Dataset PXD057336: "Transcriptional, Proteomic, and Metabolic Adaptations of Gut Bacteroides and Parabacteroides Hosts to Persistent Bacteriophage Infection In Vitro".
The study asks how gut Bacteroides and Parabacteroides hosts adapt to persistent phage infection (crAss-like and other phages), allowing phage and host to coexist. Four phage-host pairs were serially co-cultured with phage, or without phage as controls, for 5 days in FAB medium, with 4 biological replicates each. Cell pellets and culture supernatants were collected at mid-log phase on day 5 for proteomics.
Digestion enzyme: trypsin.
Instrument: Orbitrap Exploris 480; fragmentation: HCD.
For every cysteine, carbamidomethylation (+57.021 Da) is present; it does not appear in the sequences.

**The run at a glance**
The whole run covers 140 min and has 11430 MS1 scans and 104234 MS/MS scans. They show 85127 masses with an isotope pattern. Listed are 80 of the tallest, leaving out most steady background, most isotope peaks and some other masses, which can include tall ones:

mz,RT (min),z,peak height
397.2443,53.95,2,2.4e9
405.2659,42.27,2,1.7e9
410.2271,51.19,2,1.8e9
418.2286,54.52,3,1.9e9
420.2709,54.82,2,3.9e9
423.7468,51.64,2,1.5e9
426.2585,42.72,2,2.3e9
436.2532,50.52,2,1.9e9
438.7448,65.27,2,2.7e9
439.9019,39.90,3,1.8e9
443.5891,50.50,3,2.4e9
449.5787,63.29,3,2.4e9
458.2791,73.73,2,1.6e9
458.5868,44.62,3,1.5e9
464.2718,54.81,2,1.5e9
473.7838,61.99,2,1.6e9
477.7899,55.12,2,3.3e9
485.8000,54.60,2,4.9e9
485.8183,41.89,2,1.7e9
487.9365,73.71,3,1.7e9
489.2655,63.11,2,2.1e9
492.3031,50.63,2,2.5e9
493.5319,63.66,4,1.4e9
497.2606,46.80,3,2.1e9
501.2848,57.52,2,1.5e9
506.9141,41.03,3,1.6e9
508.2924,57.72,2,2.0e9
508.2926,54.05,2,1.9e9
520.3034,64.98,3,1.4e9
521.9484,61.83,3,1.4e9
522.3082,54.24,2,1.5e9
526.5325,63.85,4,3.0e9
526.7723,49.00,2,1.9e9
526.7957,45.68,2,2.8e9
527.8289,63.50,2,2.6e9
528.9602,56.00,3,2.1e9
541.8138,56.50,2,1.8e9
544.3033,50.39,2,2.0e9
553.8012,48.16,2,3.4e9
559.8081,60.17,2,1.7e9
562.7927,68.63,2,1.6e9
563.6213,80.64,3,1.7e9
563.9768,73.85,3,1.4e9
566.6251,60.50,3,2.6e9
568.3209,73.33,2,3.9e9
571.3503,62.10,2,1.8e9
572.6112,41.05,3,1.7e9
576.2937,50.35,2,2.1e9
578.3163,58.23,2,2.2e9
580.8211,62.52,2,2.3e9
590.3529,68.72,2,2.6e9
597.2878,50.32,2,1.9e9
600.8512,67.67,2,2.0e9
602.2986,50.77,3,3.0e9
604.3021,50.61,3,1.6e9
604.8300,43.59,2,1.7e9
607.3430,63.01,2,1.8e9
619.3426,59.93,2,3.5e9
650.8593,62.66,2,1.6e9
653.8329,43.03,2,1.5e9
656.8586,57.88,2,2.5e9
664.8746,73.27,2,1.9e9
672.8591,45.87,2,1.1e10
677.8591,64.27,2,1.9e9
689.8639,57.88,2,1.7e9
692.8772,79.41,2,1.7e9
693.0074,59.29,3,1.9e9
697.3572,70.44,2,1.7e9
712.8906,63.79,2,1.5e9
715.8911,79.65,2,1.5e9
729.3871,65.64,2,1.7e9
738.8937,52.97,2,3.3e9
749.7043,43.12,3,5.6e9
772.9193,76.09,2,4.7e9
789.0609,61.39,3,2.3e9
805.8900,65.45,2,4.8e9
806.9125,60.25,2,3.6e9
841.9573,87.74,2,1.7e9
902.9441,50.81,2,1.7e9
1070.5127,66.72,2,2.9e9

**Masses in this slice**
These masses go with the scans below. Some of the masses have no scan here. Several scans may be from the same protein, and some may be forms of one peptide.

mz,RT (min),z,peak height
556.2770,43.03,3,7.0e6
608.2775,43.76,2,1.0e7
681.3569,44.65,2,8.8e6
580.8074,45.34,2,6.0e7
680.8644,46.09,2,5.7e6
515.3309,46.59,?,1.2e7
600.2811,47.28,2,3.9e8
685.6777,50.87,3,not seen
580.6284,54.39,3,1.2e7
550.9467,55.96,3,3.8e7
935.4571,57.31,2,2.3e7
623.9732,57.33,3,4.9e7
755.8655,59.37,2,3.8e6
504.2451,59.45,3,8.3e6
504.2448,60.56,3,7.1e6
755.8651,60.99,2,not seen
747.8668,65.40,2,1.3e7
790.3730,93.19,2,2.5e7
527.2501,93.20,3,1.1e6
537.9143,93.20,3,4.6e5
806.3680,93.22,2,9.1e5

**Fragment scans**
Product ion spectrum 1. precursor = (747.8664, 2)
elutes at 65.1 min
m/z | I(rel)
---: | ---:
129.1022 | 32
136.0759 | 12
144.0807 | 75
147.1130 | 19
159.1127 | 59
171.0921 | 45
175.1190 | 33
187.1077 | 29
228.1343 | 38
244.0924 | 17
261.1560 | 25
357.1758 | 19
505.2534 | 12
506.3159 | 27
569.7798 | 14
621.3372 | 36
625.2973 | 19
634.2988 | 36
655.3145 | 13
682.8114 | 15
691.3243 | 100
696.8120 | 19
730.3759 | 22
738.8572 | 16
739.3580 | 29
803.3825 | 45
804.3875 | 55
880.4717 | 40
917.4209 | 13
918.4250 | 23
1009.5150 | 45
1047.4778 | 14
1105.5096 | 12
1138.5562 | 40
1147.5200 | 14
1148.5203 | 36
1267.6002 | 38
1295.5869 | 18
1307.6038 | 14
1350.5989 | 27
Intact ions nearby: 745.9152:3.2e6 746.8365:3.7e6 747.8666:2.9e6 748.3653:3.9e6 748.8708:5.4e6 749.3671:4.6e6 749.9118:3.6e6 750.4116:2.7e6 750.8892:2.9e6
Match: INEEEMKDAFLR
Confidence in the match: very high
Runners-up: none
Peak labels: 175.1190: y1 +R, 621.3372: y5, 880.4717: y7 +MK, 1009.5150: y8 +E, 1138.5562: y9 +E, 569.7798: y9++, 1267.6002: y10 +E, 634.2988: y10++, 691.3243: y11++ +N, 228.1343: b2 +IN, 357.1758: b3 +E, 625.2973: y10-H2O++, 682.8114: y11-NH3++, 738.8572: precursor-H2O++, 739.3580: precursor-NH3++, 244.0924: int(NE)

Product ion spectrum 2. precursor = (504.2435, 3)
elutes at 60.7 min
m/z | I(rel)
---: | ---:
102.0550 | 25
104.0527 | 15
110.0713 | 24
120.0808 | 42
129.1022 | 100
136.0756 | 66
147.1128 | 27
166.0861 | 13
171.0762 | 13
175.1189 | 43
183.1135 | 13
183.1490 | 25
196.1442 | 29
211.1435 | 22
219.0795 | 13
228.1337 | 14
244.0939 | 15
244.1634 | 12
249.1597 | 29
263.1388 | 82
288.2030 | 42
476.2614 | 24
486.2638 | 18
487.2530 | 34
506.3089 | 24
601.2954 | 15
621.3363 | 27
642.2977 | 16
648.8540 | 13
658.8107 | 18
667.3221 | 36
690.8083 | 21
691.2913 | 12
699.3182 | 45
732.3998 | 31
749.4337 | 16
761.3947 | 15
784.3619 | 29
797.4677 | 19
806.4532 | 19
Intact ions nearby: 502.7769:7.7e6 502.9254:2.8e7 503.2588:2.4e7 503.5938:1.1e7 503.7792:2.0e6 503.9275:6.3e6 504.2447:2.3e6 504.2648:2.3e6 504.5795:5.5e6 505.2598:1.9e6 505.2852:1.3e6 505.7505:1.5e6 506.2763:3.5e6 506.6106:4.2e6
Relative to scan 1, the neutral mass is about 15.99 Da heavier. The peaks in common include that scan's b2, y1 and y5. Moved by the same mass, divided by the ion's charge: that scan's y10++ to 642.2977, y11++ to 699.3182.
Match: INEEEM(+15.99)KDAFLR
Confidence in the match: very high
Runners-up: none
Peak labels: 175.1189: y1 +R, 288.2030: y2 +L, 506.3089: y4 +AF, 621.3363: y5 +D, 749.4337: y6 +K, 642.2977: y10++, 699.3182: y11++ +N, 228.1337: b2 +IN, 732.3998: y6-NH3, 667.3221: y11-CH4SO++, 690.8083: y11-NH3++, 102.0550: imm E, 104.0527: imm M, 120.0808: imm F

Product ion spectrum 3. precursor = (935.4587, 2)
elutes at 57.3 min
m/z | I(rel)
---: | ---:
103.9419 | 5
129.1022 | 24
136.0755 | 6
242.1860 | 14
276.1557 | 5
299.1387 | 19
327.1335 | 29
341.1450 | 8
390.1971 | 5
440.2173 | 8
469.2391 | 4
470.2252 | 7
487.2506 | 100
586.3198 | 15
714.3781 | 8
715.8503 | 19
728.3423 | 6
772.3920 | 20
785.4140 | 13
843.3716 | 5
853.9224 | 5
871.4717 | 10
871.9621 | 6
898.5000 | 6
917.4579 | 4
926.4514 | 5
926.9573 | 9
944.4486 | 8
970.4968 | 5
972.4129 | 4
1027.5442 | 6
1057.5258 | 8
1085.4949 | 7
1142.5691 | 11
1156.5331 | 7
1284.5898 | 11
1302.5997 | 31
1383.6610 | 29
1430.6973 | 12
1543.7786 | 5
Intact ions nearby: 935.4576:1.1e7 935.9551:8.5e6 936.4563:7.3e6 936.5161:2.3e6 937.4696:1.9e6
Match: YYLKCDELAQVPNEK
Confidence in the match: very high
Runners-up: none
Peak labels: 276.1557: y2 +EK, 390.1971: y3 +N, 487.2506: y4 +P, 586.3198: y5 +V, 714.3781: y6 +Q, 785.4140: y7 +A, 898.5000: y8 +L, 1027.5442: y9 +E, 1142.5691: y10 +D, 1302.5997: y11 +C, 1430.6973: y12 +K, 715.8503: y12++, 1543.7786: y13 +L, 772.3920: y13++, 853.9224: y14++ +Y, 327.1335: b2 +YY, 440.2173: b3 +L, 728.3423: b5 +KC, 843.3716: b6 +D, 972.4129: b7 +E, 1085.4949: b8 +L, 1156.5331: b9 +A, 1284.5898: b10 +Q, 1383.6610: b11 +V, 129.1022: y1-H2O, 469.2391: y4-H2O, 470.2252: y4-NH3, 299.1387: a2, 926.4514: precursor-H2O++, 242.1860: int(LK), 341.1450: int(PNE), 136.0755: imm Y, 926.9573: precursor-H2O++ isotope

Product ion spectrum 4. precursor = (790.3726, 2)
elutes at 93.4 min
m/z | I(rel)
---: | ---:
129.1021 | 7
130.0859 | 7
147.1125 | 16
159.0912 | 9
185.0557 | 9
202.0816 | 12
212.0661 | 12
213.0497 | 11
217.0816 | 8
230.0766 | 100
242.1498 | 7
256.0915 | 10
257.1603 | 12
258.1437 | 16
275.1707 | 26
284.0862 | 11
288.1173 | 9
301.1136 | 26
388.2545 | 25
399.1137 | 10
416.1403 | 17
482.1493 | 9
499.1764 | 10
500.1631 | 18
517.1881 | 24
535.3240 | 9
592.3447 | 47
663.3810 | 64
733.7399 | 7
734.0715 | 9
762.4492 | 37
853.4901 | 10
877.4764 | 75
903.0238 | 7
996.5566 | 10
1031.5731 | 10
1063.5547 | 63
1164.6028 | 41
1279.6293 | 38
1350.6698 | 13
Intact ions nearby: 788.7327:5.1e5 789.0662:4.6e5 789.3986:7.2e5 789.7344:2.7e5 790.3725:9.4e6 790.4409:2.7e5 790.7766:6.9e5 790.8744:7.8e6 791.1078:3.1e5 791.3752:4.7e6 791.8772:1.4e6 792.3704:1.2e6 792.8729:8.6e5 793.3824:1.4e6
Match: DNADTWDVAGFIQK
Confidence in the match: very high
Runners-up: none
Peak labels: 147.1125: y1 +K, 275.1707: y2 +Q, 388.2545: y3 +I, 535.3240: y4 +F, 592.3447: y5 +G, 663.3810: y6 +A, 762.4492: y7 +V, 877.4764: y8 +D, 1063.5547: y9 +W, 1164.6028: y10 +T, 1279.6293: y11 +D, 1350.6698: y12 +A, 230.0766: b2 +DN, 301.1136: b3 +A, 416.1403: b4 +D, 517.1881: b5 +T, 129.1021: y1-H2O, 130.0859: y1-NH3, 257.1603: y2-H2O, 258.1437: y2-NH3, 212.0661: b2-H2O, 213.0497: b2-NH3, 284.0862: b3-NH3, 399.1137: b4-NH3, 499.1764: b5-H2O, 500.1631: b5-NH3, 202.0816: a2, 217.0816: int(DT), 242.1498: int(IQ), 288.1173: int(ADT), 159.0912: imm W

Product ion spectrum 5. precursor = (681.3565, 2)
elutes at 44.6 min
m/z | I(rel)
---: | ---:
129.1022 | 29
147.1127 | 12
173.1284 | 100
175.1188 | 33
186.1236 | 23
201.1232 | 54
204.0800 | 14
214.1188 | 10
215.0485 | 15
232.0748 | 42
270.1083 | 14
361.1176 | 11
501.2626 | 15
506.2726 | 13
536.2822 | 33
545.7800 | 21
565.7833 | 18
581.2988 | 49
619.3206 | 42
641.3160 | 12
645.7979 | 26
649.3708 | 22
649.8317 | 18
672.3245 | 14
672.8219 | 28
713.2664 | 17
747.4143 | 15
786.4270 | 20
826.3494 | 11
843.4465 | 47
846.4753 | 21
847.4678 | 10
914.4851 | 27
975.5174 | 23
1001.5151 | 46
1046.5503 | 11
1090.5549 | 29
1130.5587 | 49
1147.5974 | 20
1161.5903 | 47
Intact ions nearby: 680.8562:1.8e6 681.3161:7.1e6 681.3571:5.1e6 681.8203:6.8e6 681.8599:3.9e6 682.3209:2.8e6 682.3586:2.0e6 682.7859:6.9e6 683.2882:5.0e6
Match: SIAN(+0.98)EVKPNFNK
Confidence in the match: very high
Runners-up: none
Peak labels: 147.1127: y1 +K, 619.3206: y5, 747.4143: y6 +K, 846.4753: y7 +V, 975.5174: y8 +E, 1090.5549: y9 +N(+0.98), 545.7800: y9++, 1161.5903: y10 +A, 581.2988: y10++, 201.1232: b2 +SI, 129.1022: y1-H2O, 173.1284: a2

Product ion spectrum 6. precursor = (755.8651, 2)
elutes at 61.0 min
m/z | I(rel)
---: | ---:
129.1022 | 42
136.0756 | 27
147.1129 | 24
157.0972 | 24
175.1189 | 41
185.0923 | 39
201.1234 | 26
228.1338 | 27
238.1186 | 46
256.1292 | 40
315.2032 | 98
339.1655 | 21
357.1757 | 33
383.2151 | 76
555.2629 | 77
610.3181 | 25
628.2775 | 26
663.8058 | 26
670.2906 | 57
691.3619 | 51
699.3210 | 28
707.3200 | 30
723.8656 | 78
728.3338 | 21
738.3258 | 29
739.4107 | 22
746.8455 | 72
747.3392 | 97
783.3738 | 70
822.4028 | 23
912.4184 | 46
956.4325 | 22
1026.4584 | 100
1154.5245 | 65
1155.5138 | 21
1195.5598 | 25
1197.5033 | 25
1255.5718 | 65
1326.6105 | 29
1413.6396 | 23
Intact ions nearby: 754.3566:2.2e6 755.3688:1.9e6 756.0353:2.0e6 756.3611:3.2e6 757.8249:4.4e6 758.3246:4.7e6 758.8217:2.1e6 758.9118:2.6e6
Same neutral mass as scan 2, in a different charge state and at about the same time. The peaks in common include scan 2's b2, y1 and y11++.
Match: INEEEM(+15.99)KDAFLR
Confidence in the match: high
Runners-up: none
Peak labels: 175.1189: y1 +R, 699.3210: y11++, 228.1338: b2 +IN, 357.1757: b3 +E, 339.1655: b3-H2O, 723.8656: precursor-CH4SO++, 746.8455: precursor-H2O++, 747.3392: precursor-NH3++

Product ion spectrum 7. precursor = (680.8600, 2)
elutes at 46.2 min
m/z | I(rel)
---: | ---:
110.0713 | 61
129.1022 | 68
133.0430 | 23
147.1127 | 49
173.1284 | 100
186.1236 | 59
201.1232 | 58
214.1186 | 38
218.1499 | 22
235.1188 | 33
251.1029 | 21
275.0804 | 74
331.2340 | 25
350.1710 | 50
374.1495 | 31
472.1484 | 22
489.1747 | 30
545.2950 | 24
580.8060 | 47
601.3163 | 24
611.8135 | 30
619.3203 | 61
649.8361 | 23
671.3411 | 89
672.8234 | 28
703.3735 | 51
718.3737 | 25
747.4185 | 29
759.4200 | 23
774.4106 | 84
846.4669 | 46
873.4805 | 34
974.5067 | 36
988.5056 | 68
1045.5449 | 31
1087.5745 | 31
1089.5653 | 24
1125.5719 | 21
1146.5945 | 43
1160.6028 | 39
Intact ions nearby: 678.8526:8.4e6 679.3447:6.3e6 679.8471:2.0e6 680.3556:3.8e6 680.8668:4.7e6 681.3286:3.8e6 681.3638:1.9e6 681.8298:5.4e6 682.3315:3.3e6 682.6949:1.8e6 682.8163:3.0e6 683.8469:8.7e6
Relative to scan 5, this peptide measures about 0.99 Da lighter. The peaks in common include scan 5's b2, y1, y5 and y6. Moved by the same mass, divided by the ion's charge: that scan's y9 to 1089.5653, y10 to 1160.6028, y10++ to 580.8060.
Match: SIANEVKPNFNK
Confidence in the match: high
Runners-up: none
Peak labels: 147.1127: y1 +K, 619.3203: y5, 747.4185: y6 +K, 1089.5653: y9 +NEV, 1160.6028: y10 +A, 580.8060: y10++, 201.1232: b2 +SI, 129.1022: y1-H2O, 173.1284: a2
Probably mixed in: CNVDVAGTINNGK/2 at m/z 681.33, with 275.0804: b2, 374.1495: b3, 489.1747: b4, 703.3735: y7, 774.4106: y8, 873.4805: y9, 988.5056: y10, 1087.5745: y11

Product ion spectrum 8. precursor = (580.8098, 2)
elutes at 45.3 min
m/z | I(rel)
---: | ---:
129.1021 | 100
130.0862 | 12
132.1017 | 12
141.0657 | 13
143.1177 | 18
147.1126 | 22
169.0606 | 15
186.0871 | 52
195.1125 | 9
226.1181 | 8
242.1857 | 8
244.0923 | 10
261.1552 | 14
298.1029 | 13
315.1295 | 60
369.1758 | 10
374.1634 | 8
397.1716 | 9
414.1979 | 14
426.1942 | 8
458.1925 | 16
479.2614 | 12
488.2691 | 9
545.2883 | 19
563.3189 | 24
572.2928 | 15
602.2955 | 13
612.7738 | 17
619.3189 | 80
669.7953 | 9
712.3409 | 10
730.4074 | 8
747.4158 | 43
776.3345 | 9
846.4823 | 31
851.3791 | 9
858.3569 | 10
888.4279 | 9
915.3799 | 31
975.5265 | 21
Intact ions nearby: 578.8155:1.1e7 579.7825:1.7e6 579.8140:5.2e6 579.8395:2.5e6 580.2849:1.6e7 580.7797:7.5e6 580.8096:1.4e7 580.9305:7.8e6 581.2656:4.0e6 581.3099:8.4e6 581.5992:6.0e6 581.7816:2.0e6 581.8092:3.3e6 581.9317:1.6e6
Compared with scan 7, this peptide measures about 200.10 Da lighter. Shared peaks include scan 7's y1, y5 and y6.
Match: ANEVKPNFNK
Confidence in the match: very high
Runners-up: none
Peak labels: 147.1126: y1 +K, 261.1552: y2 +N, 619.3189: y5 +PNF, 747.4158: y6 +K, 846.4823: y7 +V, 975.5265: y8 +E, 488.2691: y8++, 545.2883: y9++ +N, 186.0871: b2 +AN, 315.1295: b3 +E, 414.1979: b4 +V, 129.1021: y1-H2O, 130.0862: y1-NH3, 602.2955: y5-NH3, 479.2614: y8-H2O++, 169.0606: b2-NH3, 298.1029: b3-NH3, 397.1716: b4-NH3, 572.2928: precursor-NH3++, 244.0923: int(NE)

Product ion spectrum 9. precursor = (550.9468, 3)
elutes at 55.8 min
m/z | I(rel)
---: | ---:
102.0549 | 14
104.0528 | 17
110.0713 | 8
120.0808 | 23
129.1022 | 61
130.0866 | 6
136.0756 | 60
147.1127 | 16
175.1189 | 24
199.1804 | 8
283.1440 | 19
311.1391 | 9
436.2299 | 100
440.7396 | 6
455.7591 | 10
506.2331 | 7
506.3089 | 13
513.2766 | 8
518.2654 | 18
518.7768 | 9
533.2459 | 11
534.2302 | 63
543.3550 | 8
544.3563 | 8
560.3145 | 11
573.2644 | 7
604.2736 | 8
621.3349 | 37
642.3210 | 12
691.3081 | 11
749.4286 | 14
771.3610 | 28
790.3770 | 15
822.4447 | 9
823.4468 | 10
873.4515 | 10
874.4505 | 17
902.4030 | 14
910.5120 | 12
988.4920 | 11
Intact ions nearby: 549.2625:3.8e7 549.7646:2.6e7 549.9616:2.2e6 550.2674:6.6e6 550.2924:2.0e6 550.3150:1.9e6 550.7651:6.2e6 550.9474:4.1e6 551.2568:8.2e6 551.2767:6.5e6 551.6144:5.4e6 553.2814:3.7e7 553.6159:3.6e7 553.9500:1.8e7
Relative to scan 1, the neutral mass is about 156.10 Da heavier. Shared peaks include that scan's y1 and y5. Moved by the same mass: that scan's b3 to 513.2766 (b4 here).
Match: RINEEEMKDAFLR
Confidence in the match: very high
Runners-up: none
Peak labels: 175.1189: y1 +R, 506.3089: y4 +AFL, 621.3349: y5 +D, 749.4286: y6 +K, 440.7396: y7++ +M, 513.2766: b4, 642.3210: b5 +E, 771.3610: b6 +E, 902.4030: b7 +M, 573.2644: b9++ +KD, 102.0549: imm E, 104.0528: imm M, 120.0808: imm F

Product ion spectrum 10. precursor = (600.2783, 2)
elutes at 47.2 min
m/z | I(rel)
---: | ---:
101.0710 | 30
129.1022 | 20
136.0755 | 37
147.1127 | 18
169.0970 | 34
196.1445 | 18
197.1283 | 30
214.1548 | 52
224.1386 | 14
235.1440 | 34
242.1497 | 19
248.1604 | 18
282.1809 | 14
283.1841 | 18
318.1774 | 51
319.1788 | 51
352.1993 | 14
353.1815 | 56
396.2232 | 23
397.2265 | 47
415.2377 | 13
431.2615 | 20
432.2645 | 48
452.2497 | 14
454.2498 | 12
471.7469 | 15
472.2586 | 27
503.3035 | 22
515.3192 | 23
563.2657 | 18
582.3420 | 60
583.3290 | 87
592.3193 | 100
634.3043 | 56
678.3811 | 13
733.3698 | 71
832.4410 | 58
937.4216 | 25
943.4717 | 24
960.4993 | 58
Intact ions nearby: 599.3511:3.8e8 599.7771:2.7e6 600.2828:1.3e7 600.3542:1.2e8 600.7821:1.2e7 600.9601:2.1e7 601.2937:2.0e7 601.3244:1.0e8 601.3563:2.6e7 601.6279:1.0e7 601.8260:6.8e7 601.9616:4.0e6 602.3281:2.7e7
Match: VYNSALNMCK
Confidence in the match: low
Runners-up: none
Peak labels: 147.1127: y1 +K, 937.4216: y8, 129.1022: y1-H2O, 235.1440: a2, 136.0755: imm Y

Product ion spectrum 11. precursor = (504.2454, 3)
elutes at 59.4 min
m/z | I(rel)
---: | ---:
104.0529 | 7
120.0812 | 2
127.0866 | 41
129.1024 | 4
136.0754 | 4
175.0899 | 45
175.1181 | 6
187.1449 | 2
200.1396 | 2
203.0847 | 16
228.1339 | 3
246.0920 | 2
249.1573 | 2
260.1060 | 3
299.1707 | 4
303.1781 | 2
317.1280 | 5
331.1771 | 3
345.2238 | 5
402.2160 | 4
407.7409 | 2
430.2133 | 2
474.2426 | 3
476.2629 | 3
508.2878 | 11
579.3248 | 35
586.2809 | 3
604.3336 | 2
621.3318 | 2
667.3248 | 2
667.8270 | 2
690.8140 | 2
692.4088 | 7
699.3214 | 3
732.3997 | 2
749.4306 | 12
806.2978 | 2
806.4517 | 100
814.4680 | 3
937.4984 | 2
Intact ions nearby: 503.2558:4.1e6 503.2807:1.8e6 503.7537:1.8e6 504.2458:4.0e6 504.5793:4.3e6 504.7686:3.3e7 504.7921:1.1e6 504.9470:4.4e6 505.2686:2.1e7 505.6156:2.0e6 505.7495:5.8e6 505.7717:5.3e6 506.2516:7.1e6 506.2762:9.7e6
Same neutral mass as scan 6, in a different charge state, but 2 min earlier. Shared peaks include scan 6's b2, y1 and y11++.
Match: INEEEM(+15.99)KDAFLR
Confidence in the match: high
Runners-up: none
Peak labels: 175.1181: y1 +R, 621.3318: y5, 749.4306: y6 +K, 699.3214: y11++, 228.1339: b2 +IN, 732.3997: y6-NH3, 667.3248: y11-CH4SO++, 690.8140: y11-NH3++, 200.1396: a2, 104.0529: imm M, 120.0812: imm F, 667.8270: y11-CH4SO++ isotope
Probably mixed in: AMGGIAYGLR/2 at m/z 504.77, with 203.0847: b2, 260.1060: b3, 317.1280: b4, 345.2238: y3, 430.2133: b5, 508.2878: y4, 579.3248: y5, 692.4088: y6, 806.4517: y8

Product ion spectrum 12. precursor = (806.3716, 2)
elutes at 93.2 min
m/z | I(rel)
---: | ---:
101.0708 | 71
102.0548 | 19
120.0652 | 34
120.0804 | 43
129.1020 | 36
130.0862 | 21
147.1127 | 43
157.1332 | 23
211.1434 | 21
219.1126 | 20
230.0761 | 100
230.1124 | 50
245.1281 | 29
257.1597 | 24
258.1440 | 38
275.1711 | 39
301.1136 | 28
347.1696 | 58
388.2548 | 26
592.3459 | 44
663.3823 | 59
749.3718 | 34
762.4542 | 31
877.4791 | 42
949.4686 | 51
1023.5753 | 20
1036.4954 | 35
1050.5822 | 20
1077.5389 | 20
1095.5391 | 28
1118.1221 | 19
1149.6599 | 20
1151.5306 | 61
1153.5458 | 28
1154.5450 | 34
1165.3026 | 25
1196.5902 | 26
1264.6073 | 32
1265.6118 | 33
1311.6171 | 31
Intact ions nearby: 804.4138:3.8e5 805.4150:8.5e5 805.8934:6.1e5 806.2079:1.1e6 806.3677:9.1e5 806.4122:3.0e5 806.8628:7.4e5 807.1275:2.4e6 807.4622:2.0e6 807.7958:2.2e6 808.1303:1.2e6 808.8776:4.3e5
Relative to scan 4, this peptide measures about 32.00 Da heavier. Recurring here: that scan's b3, y1, y2, y3, y5, y6, y7 and y8. Shifted by that mass: scan 4's y9 to 1095.5391, y10 to 1196.5902, y11 to 1311.6171.
Match: DNADTW(+31.99)DVAGFIQK
Confidence in the match: high
Runners-up: none
Peak labels: 147.1127: y1 +K, 275.1711: y2 +Q, 388.2548: y3 +I, 592.3459: y5 +GF, 663.3823: y6 +A, 762.4542: y7 +V, 877.4791: y8 +D, 1095.5391: y9 +W(+31.99), 1196.5902: y10 +T, 1311.6171: y11 +D, 230.0761: b2 +DN, 301.1136: b3 +A, 129.1020: y1-H2O, 130.0862: y1-NH3, 257.1597: y2-H2O, 258.1440: y2-NH3, 1077.5389: y9-H2O, 101.0708: imm Q, 120.0804: imm F

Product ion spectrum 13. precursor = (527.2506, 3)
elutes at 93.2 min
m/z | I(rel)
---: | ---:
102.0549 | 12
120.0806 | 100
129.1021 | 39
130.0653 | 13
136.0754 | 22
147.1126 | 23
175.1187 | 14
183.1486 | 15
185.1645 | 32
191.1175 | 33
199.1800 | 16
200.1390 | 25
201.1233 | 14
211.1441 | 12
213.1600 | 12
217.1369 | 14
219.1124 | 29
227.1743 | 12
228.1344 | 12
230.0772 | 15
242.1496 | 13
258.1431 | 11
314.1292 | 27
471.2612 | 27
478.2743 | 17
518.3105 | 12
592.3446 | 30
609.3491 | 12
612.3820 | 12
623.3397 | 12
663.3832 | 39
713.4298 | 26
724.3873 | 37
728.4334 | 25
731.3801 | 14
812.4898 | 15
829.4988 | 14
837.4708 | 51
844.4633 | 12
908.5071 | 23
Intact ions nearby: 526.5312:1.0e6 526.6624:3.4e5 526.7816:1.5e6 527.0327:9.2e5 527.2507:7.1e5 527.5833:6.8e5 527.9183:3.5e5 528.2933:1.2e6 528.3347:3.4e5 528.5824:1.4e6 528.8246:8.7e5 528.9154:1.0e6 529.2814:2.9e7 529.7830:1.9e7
The same neutral mass as scan 4, at another charge and at about the same time. Recurring here: scan 4's b2, y1, y5 and y6.
Match: DNADTWDVAGFIQK
Confidence in the match: high
Runners-up: none
Peak labels: 147.1126: y1 +K, 592.3446: y5, 663.3832: y6 +A, 230.0772: b2 +DN, 129.1021: y1-H2O, 258.1431: y2-NH3, 228.1344: int(VAG), 120.0806: imm F

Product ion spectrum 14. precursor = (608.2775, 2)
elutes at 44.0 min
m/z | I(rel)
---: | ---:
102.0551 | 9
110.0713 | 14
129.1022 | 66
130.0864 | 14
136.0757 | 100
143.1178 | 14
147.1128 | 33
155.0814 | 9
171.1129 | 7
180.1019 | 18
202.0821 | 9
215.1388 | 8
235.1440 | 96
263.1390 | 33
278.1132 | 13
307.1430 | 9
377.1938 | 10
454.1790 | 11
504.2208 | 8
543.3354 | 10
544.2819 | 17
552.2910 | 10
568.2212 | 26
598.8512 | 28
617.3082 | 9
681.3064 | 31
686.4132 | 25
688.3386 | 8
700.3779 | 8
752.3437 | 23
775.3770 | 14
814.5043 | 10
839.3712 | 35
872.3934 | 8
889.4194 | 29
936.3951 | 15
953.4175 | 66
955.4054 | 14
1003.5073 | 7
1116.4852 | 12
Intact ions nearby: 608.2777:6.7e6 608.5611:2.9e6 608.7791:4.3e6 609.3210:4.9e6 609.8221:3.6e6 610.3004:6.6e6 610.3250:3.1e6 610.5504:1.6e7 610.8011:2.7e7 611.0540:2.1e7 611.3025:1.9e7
Match: VYNSALNM(+15.99)CK
Confidence in the match: very high
Runners-up: none
Peak labels: 147.1128: y1 +K, 307.1430: y2 +C, 454.1790: y3 +M(+15.99), 568.2212: y4 +N, 681.3064: y5 +L, 752.3437: y6 +A, 839.3712: y7 +S, 953.4175: y8 +N, 1116.4852: y9 +Y, 263.1390: b2 +VY, 129.1022: y1-H2O, 130.0864: y1-NH3, 504.2208: y4-CH4SO, 617.3082: y5-CH4SO, 775.3770: y7-CH4SO, 889.4194: y8-CH4SO, 936.3951: y8-NH3, 235.1440: a2, 202.0821: int(NS), 278.1132: int(YN), 136.0757: imm Y

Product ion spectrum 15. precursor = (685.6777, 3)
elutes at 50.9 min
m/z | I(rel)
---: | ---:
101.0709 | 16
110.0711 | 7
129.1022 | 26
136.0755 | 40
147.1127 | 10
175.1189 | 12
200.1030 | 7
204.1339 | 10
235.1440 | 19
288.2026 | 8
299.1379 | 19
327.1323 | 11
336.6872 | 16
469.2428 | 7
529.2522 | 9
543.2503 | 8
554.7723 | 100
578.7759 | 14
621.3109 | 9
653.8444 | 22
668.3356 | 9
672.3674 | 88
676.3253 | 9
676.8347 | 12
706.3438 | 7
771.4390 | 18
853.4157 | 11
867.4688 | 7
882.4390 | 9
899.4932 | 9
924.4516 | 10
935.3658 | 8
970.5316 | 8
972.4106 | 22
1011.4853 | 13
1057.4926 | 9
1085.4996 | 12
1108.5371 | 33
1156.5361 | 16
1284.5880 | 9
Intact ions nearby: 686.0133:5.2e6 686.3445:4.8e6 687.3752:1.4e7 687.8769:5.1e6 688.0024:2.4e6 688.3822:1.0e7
Compared with scan 3, the neutral mass is about 185.11 Da heavier. Recurring here: that scan's b2, b7, b8, b9 and b10. Shifted by that mass: scan 3's y4 to 672.3674 (y6 here), y5 to 771.4390 (y7 here), y6 to 899.4932 (y8 here), y7 to 970.5316 (y9 here).
Match: YYLKCDELAQVPNEKGK
Confidence in the match: very high
Runners-up: none
Peak labels: 147.1127: y1 +K, 204.1339: y2 +G, 672.3674: y6, 336.6872: y6++, 771.4390: y7 +V, 899.4932: y8 +Q, 970.5316: y9 +A, 327.1323: b2 +YY, 972.4106: b7, 1085.4996: b8 +L, 543.2503: b8++, 1156.5361: b9 +A, 578.7759: b9++, 1284.5880: b10 +Q, 129.1022: y1-H2O, 299.1379: a2, 200.1030: int(AQ), 469.2428: int(PNEK), 101.0709: imm Q, 136.0755: imm Y
Probably mixed in: YVPSAFNSQTTR/2 at m/z 685.84, with 175.1189: y1, 706.3438: y6, 853.4157: y7, 924.4516: y8, 1011.4853: y9, 1108.5371: y10

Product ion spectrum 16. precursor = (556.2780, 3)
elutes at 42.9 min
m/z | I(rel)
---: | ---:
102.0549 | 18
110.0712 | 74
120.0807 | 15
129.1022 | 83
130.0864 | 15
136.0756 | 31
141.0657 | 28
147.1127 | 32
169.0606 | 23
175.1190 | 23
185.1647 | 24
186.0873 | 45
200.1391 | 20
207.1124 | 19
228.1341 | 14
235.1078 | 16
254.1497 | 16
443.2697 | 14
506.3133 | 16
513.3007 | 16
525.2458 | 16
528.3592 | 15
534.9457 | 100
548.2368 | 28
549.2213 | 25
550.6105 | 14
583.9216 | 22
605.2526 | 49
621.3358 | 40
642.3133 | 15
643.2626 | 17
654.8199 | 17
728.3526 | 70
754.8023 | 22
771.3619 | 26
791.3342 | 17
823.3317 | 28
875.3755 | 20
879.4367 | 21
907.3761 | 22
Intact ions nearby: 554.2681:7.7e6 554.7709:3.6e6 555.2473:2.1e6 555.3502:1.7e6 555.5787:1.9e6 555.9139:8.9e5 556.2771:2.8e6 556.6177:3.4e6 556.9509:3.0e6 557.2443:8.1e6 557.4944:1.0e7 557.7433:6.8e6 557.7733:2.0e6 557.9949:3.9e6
Relative to scan 9, the neutral mass is about 15.99 Da heavier. Recurring here: that scan's b5, b6, y1, y4 and y5.
Match: RINEEEM(+15.99)KDAFLR
Confidence in the match: high
Runners-up: none
Peak labels: 175.1190: y1 +R, 506.3133: y4 +AFL, 621.3358: y5 +D, 642.3133: b5, 771.3619: b6 +E, 879.4367: y7-NH3, 534.9457: precursor-CH4SO+++, 550.6105: precursor-NH3+++, 102.0549: imm E, 120.0807: imm F

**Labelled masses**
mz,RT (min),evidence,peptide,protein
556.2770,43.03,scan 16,RINEEEM(+15.99)KDAFLR,Uncharacterized protein (A0A412Y3U2)
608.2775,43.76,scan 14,VYNSALNM(+15.99)CK,Uncharacterized protein (A0A412Y3U2)
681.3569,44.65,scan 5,SIAN(+0.98)EVKPNFNK,Uncharacterized protein (A0A412Y3U2)
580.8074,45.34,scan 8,ANEVKPNFNK,Uncharacterized protein (A0A412Y3U2)
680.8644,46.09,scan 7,SIANEVKPNFNK,Uncharacterized protein (A0A412Y3U2)
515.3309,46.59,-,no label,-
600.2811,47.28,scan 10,VYNSALNMCK (uncertain),"Uncharacterized protein (A0A412Y3U2), if the peptide is right"
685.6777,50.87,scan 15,YYLKCDELAQVPNEKGK,Uncharacterized protein (A0A412Y3U2)
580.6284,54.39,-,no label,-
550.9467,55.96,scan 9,RINEEEMKDAFLR,Uncharacterized protein (A0A412Y3U2)
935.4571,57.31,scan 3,YYLKCDELAQVPNEK,Uncharacterized protein (A0A412Y3U2)
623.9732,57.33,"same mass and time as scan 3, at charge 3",YYLKCDELAQVPNEK,Uncharacterized protein (A0A412Y3U2)
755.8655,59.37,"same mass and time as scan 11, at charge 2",INEEEM(+15.99)KDAFLR,Uncharacterized protein (A0A412Y3U2)
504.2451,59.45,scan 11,INEEEM(+15.99)KDAFLR,Uncharacterized protein (A0A412Y3U2)
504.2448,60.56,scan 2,INEEEM(+15.99)KDAFLR,Uncharacterized protein (A0A412Y3U2)
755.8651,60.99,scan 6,INEEEM(+15.99)KDAFLR,Uncharacterized protein (A0A412Y3U2)
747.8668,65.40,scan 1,INEEEMKDAFLR,Uncharacterized protein (A0A412Y3U2)
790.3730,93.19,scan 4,DNADTWDVAGFIQK,Uncharacterized protein (A0A412Y3U2)
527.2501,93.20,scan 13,DNADTWDVAGFIQK,Uncharacterized protein (A0A412Y3U2)
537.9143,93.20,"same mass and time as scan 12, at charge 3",DNADTW(+31.99)DVAGFIQK,Uncharacterized protein (A0A412Y3U2)
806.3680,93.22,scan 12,DNADTW(+31.99)DVAGFIQK,Uncharacterized protein (A0A412Y3U2)

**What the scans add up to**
- Scans 1, 2, 3, 4, 5, 6, 7, 8, 9, 11, 12, 13, 14, 15 and 16: 8 peptides of Uncharacterized protein (DWW10_15405, A0A412Y3U2, Bacteroides intestinalis). These scans cover residues 45-56, 72-98 and 106-132 of its 434 residues. Scan 10 may belong here too.